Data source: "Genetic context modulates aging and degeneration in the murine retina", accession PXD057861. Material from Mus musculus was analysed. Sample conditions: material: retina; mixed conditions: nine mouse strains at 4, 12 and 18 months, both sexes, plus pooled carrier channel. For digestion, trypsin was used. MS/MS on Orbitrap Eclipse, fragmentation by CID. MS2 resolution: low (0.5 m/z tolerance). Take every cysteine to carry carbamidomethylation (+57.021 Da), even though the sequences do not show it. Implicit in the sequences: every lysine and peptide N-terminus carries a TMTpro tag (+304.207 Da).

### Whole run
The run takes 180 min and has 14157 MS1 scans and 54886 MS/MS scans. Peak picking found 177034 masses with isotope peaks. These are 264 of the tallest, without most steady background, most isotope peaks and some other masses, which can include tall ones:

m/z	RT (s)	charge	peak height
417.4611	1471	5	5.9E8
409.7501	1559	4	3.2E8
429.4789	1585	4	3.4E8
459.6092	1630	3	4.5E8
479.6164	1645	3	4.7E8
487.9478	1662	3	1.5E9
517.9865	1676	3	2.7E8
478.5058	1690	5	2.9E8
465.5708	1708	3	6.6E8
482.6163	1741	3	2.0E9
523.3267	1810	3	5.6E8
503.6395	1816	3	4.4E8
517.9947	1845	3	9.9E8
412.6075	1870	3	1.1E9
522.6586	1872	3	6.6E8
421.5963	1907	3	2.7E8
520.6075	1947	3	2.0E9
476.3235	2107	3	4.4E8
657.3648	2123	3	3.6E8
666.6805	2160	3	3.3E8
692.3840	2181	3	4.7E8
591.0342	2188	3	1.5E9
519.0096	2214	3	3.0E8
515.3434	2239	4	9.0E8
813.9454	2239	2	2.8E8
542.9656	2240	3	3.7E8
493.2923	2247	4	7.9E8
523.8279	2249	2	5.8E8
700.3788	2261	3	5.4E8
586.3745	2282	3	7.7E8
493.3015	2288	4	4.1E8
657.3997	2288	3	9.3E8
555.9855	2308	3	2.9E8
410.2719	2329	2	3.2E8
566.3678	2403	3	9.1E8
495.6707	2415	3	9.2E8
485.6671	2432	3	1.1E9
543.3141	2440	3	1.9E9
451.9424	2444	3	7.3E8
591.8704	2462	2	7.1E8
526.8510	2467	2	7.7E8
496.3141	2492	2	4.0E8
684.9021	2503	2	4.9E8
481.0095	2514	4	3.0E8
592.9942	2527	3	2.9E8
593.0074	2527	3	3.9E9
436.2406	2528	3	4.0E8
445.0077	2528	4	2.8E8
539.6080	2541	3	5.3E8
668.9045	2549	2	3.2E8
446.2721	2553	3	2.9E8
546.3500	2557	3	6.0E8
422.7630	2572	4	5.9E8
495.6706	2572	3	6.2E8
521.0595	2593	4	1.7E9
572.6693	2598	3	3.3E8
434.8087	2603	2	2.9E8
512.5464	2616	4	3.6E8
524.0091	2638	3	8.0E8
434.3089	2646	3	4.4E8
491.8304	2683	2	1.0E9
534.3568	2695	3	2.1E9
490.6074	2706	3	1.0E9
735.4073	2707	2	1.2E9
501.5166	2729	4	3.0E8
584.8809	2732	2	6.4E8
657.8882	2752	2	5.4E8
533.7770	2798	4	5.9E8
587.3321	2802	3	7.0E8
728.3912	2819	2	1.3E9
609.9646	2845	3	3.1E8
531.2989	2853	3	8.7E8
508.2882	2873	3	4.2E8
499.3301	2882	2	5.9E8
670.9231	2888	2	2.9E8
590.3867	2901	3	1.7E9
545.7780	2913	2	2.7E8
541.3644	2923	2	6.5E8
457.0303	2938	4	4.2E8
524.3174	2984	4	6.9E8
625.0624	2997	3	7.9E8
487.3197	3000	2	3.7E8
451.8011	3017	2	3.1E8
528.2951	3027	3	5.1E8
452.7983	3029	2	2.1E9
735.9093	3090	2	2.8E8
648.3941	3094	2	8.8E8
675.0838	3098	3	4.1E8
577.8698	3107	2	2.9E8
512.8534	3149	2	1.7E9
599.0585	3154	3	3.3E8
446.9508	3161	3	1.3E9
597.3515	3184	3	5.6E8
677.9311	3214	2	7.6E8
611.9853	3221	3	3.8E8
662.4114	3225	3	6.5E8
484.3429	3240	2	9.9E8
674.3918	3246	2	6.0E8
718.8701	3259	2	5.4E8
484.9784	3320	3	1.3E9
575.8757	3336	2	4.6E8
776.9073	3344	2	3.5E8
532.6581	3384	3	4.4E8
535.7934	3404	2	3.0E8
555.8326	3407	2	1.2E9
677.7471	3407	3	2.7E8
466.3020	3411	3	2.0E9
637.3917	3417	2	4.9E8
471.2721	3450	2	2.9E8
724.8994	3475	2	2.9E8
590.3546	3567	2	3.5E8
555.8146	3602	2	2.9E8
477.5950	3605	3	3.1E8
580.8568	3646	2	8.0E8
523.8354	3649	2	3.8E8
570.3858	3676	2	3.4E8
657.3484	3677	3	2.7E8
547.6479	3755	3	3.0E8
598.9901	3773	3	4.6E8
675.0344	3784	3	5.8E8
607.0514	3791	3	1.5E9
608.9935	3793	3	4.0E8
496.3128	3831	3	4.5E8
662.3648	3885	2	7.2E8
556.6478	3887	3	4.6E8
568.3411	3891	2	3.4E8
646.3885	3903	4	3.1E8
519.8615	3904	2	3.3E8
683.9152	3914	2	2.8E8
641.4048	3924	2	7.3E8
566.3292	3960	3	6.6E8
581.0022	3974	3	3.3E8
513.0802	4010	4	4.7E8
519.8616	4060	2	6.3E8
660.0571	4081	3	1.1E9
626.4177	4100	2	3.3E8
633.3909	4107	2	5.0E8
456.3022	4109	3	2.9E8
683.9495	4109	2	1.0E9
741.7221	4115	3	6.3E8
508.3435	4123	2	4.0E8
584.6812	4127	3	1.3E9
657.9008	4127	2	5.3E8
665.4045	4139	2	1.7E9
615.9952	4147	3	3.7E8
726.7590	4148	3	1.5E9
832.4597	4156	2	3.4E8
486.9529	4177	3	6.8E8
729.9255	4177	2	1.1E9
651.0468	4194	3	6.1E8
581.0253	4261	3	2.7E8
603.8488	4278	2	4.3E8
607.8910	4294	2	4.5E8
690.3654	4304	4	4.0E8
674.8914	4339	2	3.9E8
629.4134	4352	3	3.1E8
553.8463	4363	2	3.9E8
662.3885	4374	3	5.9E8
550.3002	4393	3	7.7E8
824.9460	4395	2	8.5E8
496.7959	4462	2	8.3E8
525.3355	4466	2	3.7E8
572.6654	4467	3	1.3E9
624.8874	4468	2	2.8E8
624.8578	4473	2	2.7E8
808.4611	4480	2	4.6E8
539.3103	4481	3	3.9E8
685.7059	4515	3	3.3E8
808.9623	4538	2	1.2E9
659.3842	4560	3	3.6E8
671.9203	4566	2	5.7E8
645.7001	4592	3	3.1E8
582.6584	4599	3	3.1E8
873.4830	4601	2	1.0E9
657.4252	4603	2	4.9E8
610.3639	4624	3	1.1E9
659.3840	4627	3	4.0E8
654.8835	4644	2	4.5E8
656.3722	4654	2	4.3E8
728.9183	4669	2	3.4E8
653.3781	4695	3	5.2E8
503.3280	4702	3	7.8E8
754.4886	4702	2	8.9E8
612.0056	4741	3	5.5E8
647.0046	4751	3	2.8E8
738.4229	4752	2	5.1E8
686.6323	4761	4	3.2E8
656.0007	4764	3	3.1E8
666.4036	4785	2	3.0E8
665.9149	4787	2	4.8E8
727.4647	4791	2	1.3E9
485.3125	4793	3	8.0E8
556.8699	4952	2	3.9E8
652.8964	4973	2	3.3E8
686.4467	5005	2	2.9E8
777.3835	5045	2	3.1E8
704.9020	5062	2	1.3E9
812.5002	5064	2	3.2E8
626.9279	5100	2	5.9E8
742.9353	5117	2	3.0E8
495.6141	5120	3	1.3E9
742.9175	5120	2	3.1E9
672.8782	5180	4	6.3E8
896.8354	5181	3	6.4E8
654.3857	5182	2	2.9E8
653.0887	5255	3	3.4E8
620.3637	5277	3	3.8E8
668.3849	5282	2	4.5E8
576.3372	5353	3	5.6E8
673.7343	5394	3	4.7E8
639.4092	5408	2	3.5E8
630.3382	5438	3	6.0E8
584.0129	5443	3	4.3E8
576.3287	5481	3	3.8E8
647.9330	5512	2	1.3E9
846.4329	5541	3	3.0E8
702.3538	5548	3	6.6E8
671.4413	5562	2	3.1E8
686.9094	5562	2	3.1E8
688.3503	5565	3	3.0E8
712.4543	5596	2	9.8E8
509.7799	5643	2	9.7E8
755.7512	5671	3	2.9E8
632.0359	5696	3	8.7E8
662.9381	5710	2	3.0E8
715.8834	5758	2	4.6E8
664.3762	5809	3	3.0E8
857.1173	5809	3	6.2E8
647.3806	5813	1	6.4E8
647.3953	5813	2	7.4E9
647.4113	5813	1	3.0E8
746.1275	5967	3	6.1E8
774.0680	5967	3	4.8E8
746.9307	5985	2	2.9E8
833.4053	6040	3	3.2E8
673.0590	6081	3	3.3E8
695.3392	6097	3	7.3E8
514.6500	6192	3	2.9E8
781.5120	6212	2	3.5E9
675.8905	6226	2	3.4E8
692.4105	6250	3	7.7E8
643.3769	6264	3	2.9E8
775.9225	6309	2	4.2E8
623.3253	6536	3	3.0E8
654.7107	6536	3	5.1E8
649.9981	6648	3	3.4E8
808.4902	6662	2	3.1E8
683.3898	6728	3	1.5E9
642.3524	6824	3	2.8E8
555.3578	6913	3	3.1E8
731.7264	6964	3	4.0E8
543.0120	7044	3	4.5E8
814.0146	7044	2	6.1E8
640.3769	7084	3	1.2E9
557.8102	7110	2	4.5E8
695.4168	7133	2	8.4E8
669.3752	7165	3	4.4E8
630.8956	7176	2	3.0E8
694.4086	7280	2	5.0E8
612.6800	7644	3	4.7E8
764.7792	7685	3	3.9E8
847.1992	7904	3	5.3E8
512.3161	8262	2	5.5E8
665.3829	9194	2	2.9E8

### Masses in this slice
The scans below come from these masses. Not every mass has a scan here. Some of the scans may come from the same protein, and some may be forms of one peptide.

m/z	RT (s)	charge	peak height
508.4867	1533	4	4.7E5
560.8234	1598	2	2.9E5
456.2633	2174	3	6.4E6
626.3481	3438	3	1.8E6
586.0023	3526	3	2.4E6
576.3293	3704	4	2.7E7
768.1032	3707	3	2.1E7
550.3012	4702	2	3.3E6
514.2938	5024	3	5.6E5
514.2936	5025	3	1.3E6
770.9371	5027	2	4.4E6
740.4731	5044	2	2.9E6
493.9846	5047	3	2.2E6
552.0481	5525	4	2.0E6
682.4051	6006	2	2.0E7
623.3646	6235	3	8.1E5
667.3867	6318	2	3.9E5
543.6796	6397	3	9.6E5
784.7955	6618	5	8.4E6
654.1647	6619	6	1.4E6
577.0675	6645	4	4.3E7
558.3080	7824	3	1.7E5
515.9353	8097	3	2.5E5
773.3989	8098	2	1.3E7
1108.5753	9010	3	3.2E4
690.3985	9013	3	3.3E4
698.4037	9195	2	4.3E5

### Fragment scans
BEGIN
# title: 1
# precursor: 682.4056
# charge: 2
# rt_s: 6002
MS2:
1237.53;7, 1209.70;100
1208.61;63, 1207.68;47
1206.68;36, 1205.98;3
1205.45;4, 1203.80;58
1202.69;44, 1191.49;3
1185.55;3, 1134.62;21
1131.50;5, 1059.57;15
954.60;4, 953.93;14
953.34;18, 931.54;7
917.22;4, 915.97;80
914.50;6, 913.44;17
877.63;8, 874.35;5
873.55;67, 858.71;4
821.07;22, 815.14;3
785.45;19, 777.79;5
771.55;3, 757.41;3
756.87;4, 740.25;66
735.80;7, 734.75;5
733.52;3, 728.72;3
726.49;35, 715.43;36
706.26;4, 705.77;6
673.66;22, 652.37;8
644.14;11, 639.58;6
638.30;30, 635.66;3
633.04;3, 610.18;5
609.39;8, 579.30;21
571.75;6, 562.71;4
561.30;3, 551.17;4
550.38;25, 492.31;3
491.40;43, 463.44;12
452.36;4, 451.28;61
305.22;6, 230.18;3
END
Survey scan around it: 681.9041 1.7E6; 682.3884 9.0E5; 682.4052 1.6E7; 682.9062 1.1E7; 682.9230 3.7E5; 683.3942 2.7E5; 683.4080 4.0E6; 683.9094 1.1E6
Ranking: not identified

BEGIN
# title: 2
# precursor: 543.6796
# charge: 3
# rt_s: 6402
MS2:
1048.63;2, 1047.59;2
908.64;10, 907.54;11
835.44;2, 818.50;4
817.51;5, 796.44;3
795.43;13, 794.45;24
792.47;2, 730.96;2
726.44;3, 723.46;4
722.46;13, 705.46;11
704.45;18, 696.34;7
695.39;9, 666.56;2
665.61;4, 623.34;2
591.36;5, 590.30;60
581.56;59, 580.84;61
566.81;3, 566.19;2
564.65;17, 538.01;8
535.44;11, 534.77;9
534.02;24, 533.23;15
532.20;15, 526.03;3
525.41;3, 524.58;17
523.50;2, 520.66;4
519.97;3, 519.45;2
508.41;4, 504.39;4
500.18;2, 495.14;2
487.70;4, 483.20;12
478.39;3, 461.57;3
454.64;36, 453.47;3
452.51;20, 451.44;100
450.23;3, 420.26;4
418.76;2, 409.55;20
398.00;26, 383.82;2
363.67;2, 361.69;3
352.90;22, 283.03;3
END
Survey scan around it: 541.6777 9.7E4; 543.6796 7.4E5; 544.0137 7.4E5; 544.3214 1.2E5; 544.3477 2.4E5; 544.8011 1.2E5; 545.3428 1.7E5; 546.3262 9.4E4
Ranking: {"IYNVIGTLK": "99%"}
Ion assignments:
- 352.90: y_4-H2O^2+
- 361.69: y_4^2+
- 398.00: b_4^2+
- 451.44: y_1
- 452.51: y_1 M+1
- 454.64: b_5^2+
- 483.20: b_6^2+
- 524.58: b_7-H2O^2+ or y_7^2+
- 533.23: b_7^2+
- 538.01: p-H2O^3+
- 580.84: b_8-H2O^2+
- 590.30: b_8^2+
- 695.39: b_3
- 704.45: y_4-H2O
- 722.46: y_4
- 723.46: y_4 M+1
- 794.45: b_4
- 795.43: b_4 M+1
- 817.51: y_5-H2O
- 907.54: b_5
- 1047.59: b_7-H2O

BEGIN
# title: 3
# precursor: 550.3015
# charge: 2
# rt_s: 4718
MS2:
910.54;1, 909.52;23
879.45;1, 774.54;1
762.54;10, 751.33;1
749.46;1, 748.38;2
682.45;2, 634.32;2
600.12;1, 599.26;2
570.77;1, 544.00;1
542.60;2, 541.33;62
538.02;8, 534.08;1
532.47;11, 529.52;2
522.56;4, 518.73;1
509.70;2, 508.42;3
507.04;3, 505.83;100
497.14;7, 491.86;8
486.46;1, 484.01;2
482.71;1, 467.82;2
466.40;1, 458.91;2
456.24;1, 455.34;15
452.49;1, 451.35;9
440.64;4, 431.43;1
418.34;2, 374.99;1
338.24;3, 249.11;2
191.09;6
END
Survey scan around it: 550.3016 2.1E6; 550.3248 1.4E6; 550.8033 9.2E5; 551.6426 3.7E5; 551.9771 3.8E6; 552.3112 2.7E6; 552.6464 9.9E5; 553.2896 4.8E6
Ranking: {"ISEQFTA": "90%"}
Ion assignments:
- 191.09: y_2
- 338.24: y_3
- 541.33: p-H2O^2+
- 634.32: b_3
- 682.45: y_6
- 762.54: b_4
- 909.52: b_5
- 910.54: b_5 M+1

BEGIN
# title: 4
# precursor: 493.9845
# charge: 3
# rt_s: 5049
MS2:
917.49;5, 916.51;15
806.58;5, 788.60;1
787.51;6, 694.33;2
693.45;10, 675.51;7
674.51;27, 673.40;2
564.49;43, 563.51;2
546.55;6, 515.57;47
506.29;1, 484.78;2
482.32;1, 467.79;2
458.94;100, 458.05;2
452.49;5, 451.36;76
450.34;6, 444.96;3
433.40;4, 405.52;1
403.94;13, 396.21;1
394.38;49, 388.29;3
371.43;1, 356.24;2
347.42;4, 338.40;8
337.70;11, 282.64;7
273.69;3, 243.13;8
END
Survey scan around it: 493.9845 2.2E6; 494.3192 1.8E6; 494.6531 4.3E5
Ranking: {"QLQLELK": "99%"}
Ion assignments:
- 337.70: b_3^2+
- 347.42: y_3^2+
- 394.38: b_4^2+
- 403.94: y_4^2+
- 451.36: y_1
- 452.49: y_1 M+1
- 458.94: b_5^2+
- 515.57: b_6^2+
- 564.49: y_2
- 674.51: b_3
- 693.45: y_3
- 694.33: y_3 M+1
- 787.51: b_4
- 806.58: y_4
- 916.51: b_5
- 917.49: b_5 M+1

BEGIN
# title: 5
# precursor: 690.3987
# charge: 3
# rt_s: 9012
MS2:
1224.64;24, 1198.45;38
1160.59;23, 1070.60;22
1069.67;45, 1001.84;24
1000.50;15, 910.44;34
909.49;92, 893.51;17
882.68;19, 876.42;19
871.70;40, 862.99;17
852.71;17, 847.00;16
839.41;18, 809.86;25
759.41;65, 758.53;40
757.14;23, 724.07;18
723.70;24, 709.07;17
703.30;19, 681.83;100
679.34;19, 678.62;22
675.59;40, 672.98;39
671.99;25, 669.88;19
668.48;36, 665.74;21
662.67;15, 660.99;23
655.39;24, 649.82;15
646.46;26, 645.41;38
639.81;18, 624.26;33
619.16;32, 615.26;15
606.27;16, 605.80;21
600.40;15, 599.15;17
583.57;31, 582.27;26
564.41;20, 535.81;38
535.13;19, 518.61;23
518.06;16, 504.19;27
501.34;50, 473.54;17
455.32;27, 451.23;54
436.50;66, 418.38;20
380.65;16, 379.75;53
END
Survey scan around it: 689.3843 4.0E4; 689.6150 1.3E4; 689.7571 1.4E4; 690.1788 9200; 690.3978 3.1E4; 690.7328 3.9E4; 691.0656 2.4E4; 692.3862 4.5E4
Ranking: {"LVQLIECPIFTYLR": "99%"}
Ion assignments:
- 418.38: b_1
- 451.23: y_3
- 455.32: y_7^2+
- 645.41: b_3
- 758.53: b_4
- 759.41: b_10^2+
- 809.86: b_11^2+
- 871.70: b_5
- 882.68: b_12-H2O^2+
- 909.49: y_7
- 910.44: y_7 M+1
- 1069.67: y_8
- 1070.60: y_8 M+1
- 1160.59: b_7
- 1198.45: y_9

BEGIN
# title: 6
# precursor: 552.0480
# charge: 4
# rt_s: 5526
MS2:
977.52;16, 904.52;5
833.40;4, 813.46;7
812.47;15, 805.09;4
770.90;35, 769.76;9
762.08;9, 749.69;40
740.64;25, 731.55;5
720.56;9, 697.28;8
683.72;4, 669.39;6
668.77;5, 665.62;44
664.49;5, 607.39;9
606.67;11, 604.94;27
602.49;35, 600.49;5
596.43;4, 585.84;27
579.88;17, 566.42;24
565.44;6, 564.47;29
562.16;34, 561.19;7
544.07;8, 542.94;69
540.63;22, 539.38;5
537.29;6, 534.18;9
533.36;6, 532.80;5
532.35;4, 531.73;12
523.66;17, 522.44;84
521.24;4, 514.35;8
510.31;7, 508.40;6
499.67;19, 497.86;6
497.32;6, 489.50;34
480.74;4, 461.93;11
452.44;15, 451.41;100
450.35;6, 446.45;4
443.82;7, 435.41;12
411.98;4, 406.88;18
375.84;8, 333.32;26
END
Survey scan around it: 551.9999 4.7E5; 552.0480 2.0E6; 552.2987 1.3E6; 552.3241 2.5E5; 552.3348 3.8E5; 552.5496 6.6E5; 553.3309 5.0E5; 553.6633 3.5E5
Ranking: {"NFVFGQSGAGNNWAK": "99%"}
Ion assignments:
- 451.41: y_1
- 452.44: y_1 M+1
- 497.32: y_6^2+
- 522.44: y_2
- 542.94: b_7^2+
- 566.42: b_2
- 604.94: y_9^2+
- 740.64: b_12-H2O^2+
- 749.69: b_12^2+
- 762.08: y_12-H2O^2+
- 770.90: y_12^2+
- 812.47: b_4
- 813.46: b_4 M+1

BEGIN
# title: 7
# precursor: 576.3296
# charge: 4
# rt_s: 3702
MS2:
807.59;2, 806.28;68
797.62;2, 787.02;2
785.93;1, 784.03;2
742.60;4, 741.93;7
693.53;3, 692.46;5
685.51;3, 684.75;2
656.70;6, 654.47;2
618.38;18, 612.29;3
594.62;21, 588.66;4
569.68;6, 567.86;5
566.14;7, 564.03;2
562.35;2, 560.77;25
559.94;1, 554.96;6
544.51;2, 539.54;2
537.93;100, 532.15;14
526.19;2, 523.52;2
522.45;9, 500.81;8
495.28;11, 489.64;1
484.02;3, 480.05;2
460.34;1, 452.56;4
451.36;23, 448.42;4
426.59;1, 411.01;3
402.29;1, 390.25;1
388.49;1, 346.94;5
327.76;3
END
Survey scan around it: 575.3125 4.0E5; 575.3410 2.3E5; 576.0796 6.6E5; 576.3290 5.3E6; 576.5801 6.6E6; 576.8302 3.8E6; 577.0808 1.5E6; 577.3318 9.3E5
Ranking: {"IVHIQAGQCGNQIGAK": "50%", "IVHLQAGQCGNQIGAK": "50%"}
Ion assignments, taking the likeliest candidate:
- 451.36: y_1
- 522.45: y_2
- 523.52: y_2 M+1
- 692.46: y_4
- 693.53: y_4 M+1
- 741.93: b_11^2+
- 806.28: b_12^2+

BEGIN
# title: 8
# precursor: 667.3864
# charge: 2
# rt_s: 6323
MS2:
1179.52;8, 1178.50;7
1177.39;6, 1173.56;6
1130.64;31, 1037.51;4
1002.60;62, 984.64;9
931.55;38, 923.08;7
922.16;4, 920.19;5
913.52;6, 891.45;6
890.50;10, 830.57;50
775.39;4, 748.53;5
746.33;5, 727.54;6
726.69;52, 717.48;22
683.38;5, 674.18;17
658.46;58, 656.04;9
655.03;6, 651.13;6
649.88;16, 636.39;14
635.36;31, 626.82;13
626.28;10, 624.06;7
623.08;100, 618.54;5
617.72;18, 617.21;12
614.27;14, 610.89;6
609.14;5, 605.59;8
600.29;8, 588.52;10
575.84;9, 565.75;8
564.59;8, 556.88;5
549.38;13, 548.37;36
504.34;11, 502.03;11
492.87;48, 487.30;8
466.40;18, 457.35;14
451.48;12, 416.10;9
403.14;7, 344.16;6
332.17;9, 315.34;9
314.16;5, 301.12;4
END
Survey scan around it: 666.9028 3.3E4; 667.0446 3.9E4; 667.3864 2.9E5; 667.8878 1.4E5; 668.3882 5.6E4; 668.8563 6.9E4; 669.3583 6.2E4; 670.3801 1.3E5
Ranking: {"GLLELTAQNA": "99%"}
Ion assignments:
- 314.16: y_3-H2O
- 332.17: y_3
- 403.14: y_4
- 457.35: b_2-H2O
- 487.30: y_5-NH3
- 504.34: y_5
- 588.52: b_3
- 600.29: y_6-NH3
- 617.21: y_6
- 658.46: p-H2O^2+
- 717.48: b_4
- 746.33: y_7
- 830.57: b_5
- 913.52: b_6-H2O
- 931.55: b_6
- 984.64: b_7-H2O
- 1002.60: b_7
- 1130.64: b_8

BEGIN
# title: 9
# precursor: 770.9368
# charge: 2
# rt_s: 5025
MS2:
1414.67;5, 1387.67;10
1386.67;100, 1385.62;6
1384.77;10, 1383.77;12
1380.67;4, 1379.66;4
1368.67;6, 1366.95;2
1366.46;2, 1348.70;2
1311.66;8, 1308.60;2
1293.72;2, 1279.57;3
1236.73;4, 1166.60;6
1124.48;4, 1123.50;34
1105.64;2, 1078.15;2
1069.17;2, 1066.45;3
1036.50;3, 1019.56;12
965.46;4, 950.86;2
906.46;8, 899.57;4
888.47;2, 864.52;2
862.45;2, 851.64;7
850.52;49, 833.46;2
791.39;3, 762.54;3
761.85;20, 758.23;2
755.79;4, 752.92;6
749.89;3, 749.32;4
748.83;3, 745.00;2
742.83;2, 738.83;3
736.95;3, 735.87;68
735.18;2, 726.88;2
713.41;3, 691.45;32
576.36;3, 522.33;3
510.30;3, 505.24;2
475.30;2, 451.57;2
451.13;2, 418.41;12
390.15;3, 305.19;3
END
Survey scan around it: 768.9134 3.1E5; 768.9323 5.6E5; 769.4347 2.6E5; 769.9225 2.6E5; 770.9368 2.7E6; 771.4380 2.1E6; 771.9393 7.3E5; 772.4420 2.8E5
Ranking: {"LGTDSQIFISR": "99%"}
Ion assignments:
- 418.41: b_1
- 475.30: b_2
- 505.24: y_4-NH3
- 522.33: y_4
- 576.36: b_3
- 691.45: b_4
- 761.85: p-H2O^2+
- 833.46: y_7-NH3
- 850.52: y_7
- 851.64: y_7 M+1
- 888.47: b_6-H2O
- 906.46: b_6
- 965.46: y_8
- 1019.56: b_7
- 1066.45: y_9
- 1105.64: y_10-H2O
- 1123.50: y_10
- 1124.48: y_10 M+1
- 1166.60: b_8
- 1279.57: b_9
- 1348.70: b_10-H2O

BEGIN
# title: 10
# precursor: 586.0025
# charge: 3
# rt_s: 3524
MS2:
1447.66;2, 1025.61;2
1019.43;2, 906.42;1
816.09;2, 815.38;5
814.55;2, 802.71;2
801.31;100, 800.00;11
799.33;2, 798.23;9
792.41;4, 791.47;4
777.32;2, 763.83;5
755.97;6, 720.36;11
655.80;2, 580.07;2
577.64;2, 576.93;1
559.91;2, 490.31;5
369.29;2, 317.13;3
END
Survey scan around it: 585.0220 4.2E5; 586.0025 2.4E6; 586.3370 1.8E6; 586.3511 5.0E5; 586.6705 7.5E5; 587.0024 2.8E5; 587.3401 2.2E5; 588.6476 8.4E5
Ranking: {"KLEAEMEAAR": "99%"}
Ion assignments:
- 317.13: y_3
- 490.31: b_3^2+
- 720.36: b_7^2+
- 755.97: b_8^2+
- 777.32: y_7
- 791.47: b_9^2+
- 906.42: y_8
- 1019.43: y_9

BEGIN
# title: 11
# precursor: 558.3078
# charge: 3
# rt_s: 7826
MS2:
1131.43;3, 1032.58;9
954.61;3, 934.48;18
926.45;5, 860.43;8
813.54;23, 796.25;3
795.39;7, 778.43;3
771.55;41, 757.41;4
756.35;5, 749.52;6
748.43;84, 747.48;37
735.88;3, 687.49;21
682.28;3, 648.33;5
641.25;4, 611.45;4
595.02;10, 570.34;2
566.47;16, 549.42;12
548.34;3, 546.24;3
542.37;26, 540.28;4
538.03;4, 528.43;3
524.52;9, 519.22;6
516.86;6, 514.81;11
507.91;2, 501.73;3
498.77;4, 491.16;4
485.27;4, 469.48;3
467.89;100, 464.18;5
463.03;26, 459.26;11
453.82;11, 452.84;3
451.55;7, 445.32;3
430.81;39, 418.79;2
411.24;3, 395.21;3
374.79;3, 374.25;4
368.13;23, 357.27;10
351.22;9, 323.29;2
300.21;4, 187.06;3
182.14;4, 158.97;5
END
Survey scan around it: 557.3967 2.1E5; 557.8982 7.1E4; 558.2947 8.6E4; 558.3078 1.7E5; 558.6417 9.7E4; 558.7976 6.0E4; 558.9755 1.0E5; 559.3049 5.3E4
Ranking: {"LDDVLGDVGQGPAL": "99%"}
Ion assignments:
- 300.21: y_3
- 357.27: y_4
- 430.81: b_5^2+
- 459.26: b_6^2+
- 485.27: y_5
- 516.86: b_7^2+
- 542.37: y_6
- 566.47: b_8^2+
- 595.02: b_9^2+
- 648.33: b_3
- 687.49: b_11^2+
- 747.48: b_4
- 756.35: y_8
- 771.55: b_13^2+
- 813.54: y_9
- 1032.58: b_7

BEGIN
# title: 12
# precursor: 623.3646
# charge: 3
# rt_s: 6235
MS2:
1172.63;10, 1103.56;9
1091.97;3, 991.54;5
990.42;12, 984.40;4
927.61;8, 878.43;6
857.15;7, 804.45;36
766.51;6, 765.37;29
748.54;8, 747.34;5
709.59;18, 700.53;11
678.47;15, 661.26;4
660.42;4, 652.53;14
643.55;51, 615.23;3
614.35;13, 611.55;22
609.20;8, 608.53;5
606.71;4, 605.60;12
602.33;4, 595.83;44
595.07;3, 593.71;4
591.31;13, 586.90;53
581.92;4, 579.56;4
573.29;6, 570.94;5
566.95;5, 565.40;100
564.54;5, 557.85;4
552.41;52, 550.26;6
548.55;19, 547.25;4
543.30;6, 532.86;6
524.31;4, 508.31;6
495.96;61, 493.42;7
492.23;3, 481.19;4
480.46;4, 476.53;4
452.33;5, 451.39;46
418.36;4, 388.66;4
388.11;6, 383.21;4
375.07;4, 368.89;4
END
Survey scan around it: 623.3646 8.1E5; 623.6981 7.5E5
Ranking: {"LEEQWLSLNK": "99%"}
Ion assignments:
- 418.36: b_1
- 451.39: y_1
- 452.33: y_1 M+1
- 495.96: b_5^2+
- 532.86: y_6^2+
- 547.25: b_2
- 552.41: b_6^2+
- 565.40: y_2
- 586.90: b_7-H2O^2+
- 595.83: b_7^2+
- 643.55: b_8-H2O^2+
- 652.53: b_8^2+ or y_8-H2O^2+
- 660.42: y_3-H2O
- 678.47: y_3
- 700.53: b_9-H2O^2+
- 709.59: b_9^2+
- 748.54: y_4-NH3
- 765.37: y_4
- 766.51: y_4 M+1
- 804.45: b_4
- 878.43: y_5
- 990.42: b_5
- 991.54: b_5 M+1
- 1103.56: b_6
- 1172.63: b_7-H2O

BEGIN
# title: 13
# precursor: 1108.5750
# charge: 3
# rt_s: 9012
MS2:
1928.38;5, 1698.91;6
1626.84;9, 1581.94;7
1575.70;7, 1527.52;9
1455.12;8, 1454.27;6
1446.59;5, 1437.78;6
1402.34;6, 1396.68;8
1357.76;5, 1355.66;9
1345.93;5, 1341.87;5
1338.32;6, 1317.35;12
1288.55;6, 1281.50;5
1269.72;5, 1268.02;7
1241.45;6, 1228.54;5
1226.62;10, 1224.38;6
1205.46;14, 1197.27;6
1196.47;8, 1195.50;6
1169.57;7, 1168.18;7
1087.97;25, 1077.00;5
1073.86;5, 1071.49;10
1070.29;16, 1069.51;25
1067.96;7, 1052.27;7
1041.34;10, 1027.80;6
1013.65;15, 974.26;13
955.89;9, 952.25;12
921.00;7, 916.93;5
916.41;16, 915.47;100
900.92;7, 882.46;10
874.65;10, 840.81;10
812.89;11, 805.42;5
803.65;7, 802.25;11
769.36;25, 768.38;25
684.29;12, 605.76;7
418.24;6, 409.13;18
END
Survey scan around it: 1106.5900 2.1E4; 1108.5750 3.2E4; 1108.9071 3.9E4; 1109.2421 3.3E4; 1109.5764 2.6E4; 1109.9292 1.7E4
Ranking: {"LPDTALPTLQNGTAVMDLVWDPFDPHR": "99%"}
Ion assignments:
- 409.13: y_3
- 418.24: b_1
- 768.38: y_6
- 802.25: b_5
- 915.47: b_6
- 916.41: b_6 M+1
- 955.89: b_16-H2O^2+ or b_16-NH3^2+
- 1069.51: y_8
- 1205.46: y_21^2+
- 1226.62: b_9
- 1269.72: b_21-H2O^2+
- 1281.50: y_10
- 1396.68: y_11
- 1527.52: y_12
- 1626.84: b_13 or y_13

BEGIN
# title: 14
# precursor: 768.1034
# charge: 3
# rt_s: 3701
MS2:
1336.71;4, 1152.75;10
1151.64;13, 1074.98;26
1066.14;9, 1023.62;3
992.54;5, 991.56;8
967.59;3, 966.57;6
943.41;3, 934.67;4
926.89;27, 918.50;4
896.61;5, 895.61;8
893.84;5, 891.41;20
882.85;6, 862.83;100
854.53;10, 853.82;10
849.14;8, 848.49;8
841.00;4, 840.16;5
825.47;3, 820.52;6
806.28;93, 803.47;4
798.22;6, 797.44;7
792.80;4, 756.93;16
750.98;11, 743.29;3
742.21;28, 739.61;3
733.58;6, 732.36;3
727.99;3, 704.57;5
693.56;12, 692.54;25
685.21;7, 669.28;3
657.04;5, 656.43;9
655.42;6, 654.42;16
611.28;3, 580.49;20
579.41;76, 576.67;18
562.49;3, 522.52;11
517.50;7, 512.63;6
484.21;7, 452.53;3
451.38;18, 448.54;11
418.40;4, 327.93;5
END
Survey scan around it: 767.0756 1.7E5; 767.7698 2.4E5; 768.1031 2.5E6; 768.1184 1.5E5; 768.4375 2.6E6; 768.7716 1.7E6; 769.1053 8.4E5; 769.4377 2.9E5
Ranking: {"IVHIQAGQCGNQIGAK": "50%", "IVHLQAGQCGNQIGAK": "50%"}
Ion assignments, taking the likeliest candidate:
- 327.93: b_3^2+
- 418.40: b_1
- 448.54: b_5^2+
- 451.38: y_1
- 452.53: y_1 M+1
- 517.50: b_2
- 522.52: y_2
- 576.67: b_8^2+ or y_8^2+
- 579.41: y_3
- 580.49: y_3 M+1
- 654.42: b_3
- 655.42: b_3 M+1
- 656.43: b_9^2+
- 692.54: y_4
- 693.56: y_4 M+1
- 704.57: y_11^2+
- 742.21: b_11^2+
- 803.47: y_5-NH3
- 806.28: b_12^2+
- 820.52: y_5
- 862.83: b_13^2+
- 891.41: b_14^2+
- 895.61: b_5
- 896.61: b_5 M+1
- 926.89: b_15^2+
- 934.67: y_6
- 966.57: b_6
- 967.59: b_6 M+1
- 991.56: y_7
- 992.54: y_7 M+1
- 1023.62: b_7
- 1151.64: y_8
- 1152.75: y_8 M+1
- 1336.71: y_10

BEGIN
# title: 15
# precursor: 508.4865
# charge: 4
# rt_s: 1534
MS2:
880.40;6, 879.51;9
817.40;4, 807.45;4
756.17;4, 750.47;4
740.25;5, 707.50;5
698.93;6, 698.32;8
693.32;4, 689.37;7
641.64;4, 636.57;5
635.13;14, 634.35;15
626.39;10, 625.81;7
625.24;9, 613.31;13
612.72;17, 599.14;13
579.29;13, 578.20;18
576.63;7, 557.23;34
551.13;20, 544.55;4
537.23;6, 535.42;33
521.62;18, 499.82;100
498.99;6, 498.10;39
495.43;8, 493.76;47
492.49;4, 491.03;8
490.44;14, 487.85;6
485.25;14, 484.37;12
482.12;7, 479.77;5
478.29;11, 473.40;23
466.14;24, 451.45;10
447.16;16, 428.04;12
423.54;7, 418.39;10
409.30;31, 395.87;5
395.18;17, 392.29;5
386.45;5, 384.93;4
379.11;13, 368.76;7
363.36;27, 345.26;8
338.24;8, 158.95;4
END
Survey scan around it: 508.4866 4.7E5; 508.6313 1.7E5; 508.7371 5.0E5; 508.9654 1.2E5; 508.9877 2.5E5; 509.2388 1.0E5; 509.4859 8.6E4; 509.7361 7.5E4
Ranking: {"SEGWDHAHGGGTGDTSR": "99%"}
Ion assignments:
- 345.26: y_3-H2O
- 363.36: y_3
- 392.29: b_1
- 409.30: b_8^3+
- 447.16: b_10^3+
- 466.14: b_11^3+
- 478.29: y_4
- 521.62: b_2
- 535.42: y_5
- 544.55: b_7^2+
- 557.23: b_14^3+
- 634.35: y_13^2+
- 636.57: y_6
- 641.64: b_9^2+
- 693.32: y_7
- 698.32: b_11^2+
- 750.47: y_8
- 756.17: y_15^2+
- 807.45: y_9
- 879.51: b_5
- 880.40: b_5 M+1

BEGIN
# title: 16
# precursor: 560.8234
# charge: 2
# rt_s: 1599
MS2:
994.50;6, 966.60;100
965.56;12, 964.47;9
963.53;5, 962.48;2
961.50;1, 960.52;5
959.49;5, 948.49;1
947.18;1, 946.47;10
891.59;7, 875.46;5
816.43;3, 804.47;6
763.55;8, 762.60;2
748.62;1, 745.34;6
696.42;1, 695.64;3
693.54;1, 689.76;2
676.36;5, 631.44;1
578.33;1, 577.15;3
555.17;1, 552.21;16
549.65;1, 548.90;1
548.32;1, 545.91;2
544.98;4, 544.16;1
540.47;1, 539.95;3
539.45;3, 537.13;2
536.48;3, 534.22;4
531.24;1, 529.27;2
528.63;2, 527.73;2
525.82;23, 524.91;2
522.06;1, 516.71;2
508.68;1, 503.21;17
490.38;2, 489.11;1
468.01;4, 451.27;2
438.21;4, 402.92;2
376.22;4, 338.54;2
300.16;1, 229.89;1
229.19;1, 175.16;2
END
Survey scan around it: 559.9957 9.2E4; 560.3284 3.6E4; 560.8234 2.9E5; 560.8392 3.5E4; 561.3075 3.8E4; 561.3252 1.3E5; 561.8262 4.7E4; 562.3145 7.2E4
Ranking: {"ANSVQAAR": "99%"}
Ion assignments:
- 175.16: y_1
- 376.22: b_1
- 490.38: b_2
- 577.15: b_3
- 578.33: b_3 M+1
- 676.36: b_4
- 745.34: y_7
- 804.47: b_5
- 875.46: b_6
- 946.47: b_7

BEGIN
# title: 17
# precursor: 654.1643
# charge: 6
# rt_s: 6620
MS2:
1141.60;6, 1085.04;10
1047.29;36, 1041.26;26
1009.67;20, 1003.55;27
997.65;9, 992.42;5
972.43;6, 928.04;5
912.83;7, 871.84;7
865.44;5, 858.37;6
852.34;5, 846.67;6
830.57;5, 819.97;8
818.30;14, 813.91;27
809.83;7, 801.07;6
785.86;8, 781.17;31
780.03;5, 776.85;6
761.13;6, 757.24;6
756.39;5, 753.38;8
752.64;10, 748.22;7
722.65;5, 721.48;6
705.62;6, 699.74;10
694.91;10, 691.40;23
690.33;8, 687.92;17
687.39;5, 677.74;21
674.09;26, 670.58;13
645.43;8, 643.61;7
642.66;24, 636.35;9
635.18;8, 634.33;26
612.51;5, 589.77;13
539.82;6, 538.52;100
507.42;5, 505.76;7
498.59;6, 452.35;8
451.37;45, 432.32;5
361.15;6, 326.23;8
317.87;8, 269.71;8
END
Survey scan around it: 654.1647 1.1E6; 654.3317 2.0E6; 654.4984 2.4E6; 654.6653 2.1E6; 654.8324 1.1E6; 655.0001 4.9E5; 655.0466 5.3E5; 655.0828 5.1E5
Ranking: {"EAESCDCLQGFQLTHSLGGGTGSGMGTLLISK": "90%"}
Ion assignments:
- 269.71: y_2^2+
- 326.23: y_3^2+
- 451.37: y_1
- 452.35: y_1 M+1
- 538.52: y_2
- 612.51: y_9^2+
- 634.33: b_3
- 635.18: b_3 M+1
- 721.48: b_4
- 1041.26: b_15^2+

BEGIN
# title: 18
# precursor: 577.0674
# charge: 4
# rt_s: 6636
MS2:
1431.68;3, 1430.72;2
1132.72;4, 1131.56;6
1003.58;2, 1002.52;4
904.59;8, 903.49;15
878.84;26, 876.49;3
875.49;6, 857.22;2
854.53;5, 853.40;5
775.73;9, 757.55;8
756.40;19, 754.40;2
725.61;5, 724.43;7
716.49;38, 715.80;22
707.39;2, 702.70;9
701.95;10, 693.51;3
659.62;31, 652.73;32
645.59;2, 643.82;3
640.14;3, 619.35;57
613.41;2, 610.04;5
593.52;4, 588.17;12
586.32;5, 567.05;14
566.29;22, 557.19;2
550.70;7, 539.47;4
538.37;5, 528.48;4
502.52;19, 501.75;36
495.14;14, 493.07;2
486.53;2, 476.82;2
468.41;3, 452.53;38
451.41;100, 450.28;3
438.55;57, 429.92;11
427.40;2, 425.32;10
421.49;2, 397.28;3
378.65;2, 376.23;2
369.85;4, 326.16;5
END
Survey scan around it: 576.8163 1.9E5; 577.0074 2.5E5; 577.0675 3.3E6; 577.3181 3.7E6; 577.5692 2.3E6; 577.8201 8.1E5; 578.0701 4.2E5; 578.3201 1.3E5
Ranking: {"NSSYFVEWIPNNVK": "99%"}
Ion assignments:
- 438.55: y_5^2+
- 451.41: y_1
- 452.53: y_1 M+1
- 495.14: y_6^2+
- 501.75: b_6^2+
- 566.29: b_7^2+
- 588.17: y_7^2+
- 593.52: b_3
- 652.73: y_8^2+
- 659.62: b_8^2+
- 701.95: y_9^2+
- 715.80: b_9^2+
- 756.40: b_4
- 757.55: b_4 M+1
- 775.73: y_10^2+
- 857.22: y_11^2+
- 878.84: b_12^2+
- 903.49: b_5
- 904.59: b_5 M+1
- 1002.52: b_6
- 1003.58: b_6 M+1
- 1131.56: b_7
- 1132.72: b_7 M+1
- 1430.72: b_9

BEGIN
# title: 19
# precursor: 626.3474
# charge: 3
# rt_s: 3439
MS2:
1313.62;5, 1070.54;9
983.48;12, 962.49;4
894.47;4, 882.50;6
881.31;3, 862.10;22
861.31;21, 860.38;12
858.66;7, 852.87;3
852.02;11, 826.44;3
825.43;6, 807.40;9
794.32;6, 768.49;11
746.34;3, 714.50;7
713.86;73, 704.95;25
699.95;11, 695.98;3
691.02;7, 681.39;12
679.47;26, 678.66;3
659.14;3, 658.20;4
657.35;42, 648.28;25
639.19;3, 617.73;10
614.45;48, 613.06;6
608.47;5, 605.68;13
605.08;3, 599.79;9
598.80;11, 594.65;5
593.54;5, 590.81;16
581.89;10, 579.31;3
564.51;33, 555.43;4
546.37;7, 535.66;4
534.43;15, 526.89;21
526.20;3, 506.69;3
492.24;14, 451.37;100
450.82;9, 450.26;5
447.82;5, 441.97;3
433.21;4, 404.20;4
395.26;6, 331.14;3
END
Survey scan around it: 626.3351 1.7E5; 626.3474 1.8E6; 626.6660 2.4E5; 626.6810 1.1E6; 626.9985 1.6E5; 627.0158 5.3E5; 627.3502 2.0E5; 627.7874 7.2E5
Ranking: {"QTFSGGTSQDIK": "99%"}
Ion assignments:
- 441.97: b_6^2+
- 447.82: y_5^2+
- 451.37: y_1
- 492.24: b_7^2+
- 526.89: y_7^2+ or b_8-H2O^2+
- 534.43: b_2
- 555.43: y_8^2+
- 564.51: y_2
- 598.80: y_9^2+
- 648.28: b_10-H2O^2+
- 657.35: b_10^2+
- 679.47: y_3
- 681.39: b_3
- 704.95: b_11-H2O^2+
- 713.86: b_11^2+
- 768.49: b_4
- 807.40: y_4 or b_5-H2O
- 825.43: b_5
- 826.44: b_5 M+1
- 882.50: b_6
- 894.47: y_5
- 983.48: b_7
- 1070.54: b_8
- 1313.62: b_10

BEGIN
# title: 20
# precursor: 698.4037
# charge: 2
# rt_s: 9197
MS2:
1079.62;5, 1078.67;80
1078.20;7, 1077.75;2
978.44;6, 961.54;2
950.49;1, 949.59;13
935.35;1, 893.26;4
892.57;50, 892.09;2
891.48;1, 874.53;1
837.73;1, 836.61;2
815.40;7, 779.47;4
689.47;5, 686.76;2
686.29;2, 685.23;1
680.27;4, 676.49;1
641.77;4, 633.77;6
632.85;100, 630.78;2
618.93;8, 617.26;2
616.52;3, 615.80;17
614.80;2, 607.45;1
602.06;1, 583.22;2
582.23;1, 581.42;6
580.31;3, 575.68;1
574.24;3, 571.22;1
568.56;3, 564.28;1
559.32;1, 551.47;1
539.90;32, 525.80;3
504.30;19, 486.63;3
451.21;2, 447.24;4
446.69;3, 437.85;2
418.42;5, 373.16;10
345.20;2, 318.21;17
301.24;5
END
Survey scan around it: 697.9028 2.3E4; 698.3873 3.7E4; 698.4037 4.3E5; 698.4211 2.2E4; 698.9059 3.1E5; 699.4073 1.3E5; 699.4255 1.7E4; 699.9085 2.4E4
Ranking: {"IYPTIWWL": "99%"}
Ion assignments:
- 318.21: y_2
- 418.42: b_1
- 504.30: y_3
- 581.42: b_2
- 582.23: b_2 M+1
- 689.47: p-H2O^2+
- 779.47: b_4
- 815.40: y_6
- 892.57: b_5
- 978.44: y_7
- 1078.67: b_6
- 1079.62: b_6 M+1

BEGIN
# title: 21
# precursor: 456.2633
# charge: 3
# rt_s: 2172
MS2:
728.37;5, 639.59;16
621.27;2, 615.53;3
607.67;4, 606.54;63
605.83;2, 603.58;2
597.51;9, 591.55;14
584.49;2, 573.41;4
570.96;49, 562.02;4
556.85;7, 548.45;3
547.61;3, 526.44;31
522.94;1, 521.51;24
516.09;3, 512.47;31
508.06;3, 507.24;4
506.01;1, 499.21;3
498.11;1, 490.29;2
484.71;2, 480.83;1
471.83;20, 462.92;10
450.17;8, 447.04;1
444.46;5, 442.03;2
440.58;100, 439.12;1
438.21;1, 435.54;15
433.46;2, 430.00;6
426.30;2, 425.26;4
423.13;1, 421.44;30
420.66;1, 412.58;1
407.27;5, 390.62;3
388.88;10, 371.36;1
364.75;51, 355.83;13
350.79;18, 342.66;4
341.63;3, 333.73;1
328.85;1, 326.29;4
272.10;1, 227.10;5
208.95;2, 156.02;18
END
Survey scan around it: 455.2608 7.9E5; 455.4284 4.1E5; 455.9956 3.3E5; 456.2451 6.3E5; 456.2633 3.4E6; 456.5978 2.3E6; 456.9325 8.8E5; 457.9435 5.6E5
Ranking: {"QGTHITVVAH": "99%"}
Ion assignments:
- 156.02: y_1
- 227.10: y_2
- 326.29: y_3
- 364.75: b_4^2+
- 388.88: y_7^2+
- 407.27: y_4-H2O
- 421.44: b_5^2+
- 425.26: y_4
- 433.46: b_1
- 462.92: b_6-H2O^2+
- 471.83: b_6^2+
- 512.47: b_7-H2O^2+
- 521.51: b_7^2+
- 526.44: y_5
- 570.96: b_8^2+
- 573.41: b_3-H2O
- 591.55: b_3
- 597.51: b_9-H2O^2+
- 606.54: b_9^2+
- 639.59: y_6
- 728.37: b_4

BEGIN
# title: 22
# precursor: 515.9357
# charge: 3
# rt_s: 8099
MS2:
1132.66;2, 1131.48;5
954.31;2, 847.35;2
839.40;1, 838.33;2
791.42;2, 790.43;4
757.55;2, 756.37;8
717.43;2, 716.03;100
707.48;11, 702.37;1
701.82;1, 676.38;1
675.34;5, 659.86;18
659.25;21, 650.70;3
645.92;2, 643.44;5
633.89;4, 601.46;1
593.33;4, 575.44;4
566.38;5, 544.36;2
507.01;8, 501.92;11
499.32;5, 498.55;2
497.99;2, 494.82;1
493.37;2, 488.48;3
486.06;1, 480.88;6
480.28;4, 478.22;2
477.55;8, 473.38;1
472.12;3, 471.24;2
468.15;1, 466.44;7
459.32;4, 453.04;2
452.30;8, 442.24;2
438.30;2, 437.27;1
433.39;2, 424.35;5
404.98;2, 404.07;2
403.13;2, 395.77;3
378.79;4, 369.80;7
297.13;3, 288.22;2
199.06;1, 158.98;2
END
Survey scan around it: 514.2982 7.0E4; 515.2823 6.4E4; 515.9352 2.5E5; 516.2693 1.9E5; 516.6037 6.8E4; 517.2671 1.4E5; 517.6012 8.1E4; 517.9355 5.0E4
Against scan 18, the neutral mass is about 759.46 Da lighter. Recurring here: that scan's b_3, b_4, b_6^2+, b_7, b_7^2+, b_8^2+ and b_9^2+.
Ranking: {"NSSYFVEWIP": "90%"}
Ion assignments:
- 158.98: imm. W
- 452.30: b_5^2+
- 478.22: a_2
- 501.92: b_6^2+
- 566.38: b_7^2+
- 593.33: b_3
- 643.44: y_5
- 659.25: b_8^2+
- 716.03: b_9^2+
- 756.37: b_4
- 757.55: b_4 M+1
- 790.43: y_6
- 791.42: y_6 M+1
- 1131.48: b_7
- 1132.66: b_7 M+1

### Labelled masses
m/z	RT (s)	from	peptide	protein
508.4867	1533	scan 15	SEGWDHAHGGGTGDTSR	Rph3a
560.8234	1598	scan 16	ANSVQAAR	Rph3a
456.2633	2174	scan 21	QGTHITVVAH	Pdhb
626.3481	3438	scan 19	QTFSGGTSQDIK	Thrap3
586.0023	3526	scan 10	KLEAEMEAAR	Pspc1
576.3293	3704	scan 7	IVHIQAGQCGNQIGAK (I or L uncertain)	Tubb5 (or a close relative)
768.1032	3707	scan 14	IVHIQAGQCGNQIGAK (I or L uncertain)	Tubb5 (or a close relative)
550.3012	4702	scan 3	ISEQFTA	Tubb5 (or a close relative)
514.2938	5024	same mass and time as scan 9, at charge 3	LGTDSQIFISR	Gdi2
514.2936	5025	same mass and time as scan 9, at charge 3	LGTDSQIFISR	Gdi2
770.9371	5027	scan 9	LGTDSQIFISR	Gdi2
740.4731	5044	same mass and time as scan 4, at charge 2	QLQLELK	Coro2b
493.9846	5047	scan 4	QLQLELK	Coro2b
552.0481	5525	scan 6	NFVFGQSGAGNNWAK	Tubb5 (or a close relative)
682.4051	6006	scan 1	unassigned	-
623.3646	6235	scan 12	LEEQWLSLNK	Syne2
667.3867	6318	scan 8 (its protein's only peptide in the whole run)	GLLELTAQNA	Ahsa2 (rests on one peptide)
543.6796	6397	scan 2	IYNVIGTLK	Folh1
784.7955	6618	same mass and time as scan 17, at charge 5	EAESCDCLQGFQLTHSLGGGTGSGMGTLLISK	Tubb5 (or a close relative)
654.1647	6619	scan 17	EAESCDCLQGFQLTHSLGGGTGSGMGTLLISK	Tubb5 (or a close relative)
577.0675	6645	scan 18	NSSYFVEWIPNNVK	Tubb5 (or a close relative)
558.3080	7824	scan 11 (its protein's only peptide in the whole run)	LDDVLGDVGQGPAL	Sepsecs (rests on one peptide)
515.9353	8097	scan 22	NSSYFVEWIP	Tubb5 (or a close relative)
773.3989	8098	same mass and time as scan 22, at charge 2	NSSYFVEWIP	Tubb5 (or a close relative)
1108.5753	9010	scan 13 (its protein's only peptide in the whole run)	LPDTALPTLQNGTAVMDLVWDPFDPHR	Coro7 (rests on one peptide)
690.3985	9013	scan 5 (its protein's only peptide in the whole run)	LVQLIECPIFTYLR	Vac14 (rests on one peptide)
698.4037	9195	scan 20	IYPTIWWL	G6pdx (or a close relative)

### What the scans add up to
- Scans 3, 6, 7, 14, 17, 18 and 22: 6 peptides of Tubulin beta-5 chain (Tubb5, P99024). These scans cover residues 4-19, 89-103, 123-154, 337-350 and 381-387 of its 444 residues. Each could also come from a close relative.
- Scans 15 and 16: 2 peptides of Rabphilin-3A (Rph3a, P47708). These scans cover residues 245-261 and 269-276 of its 681 residues.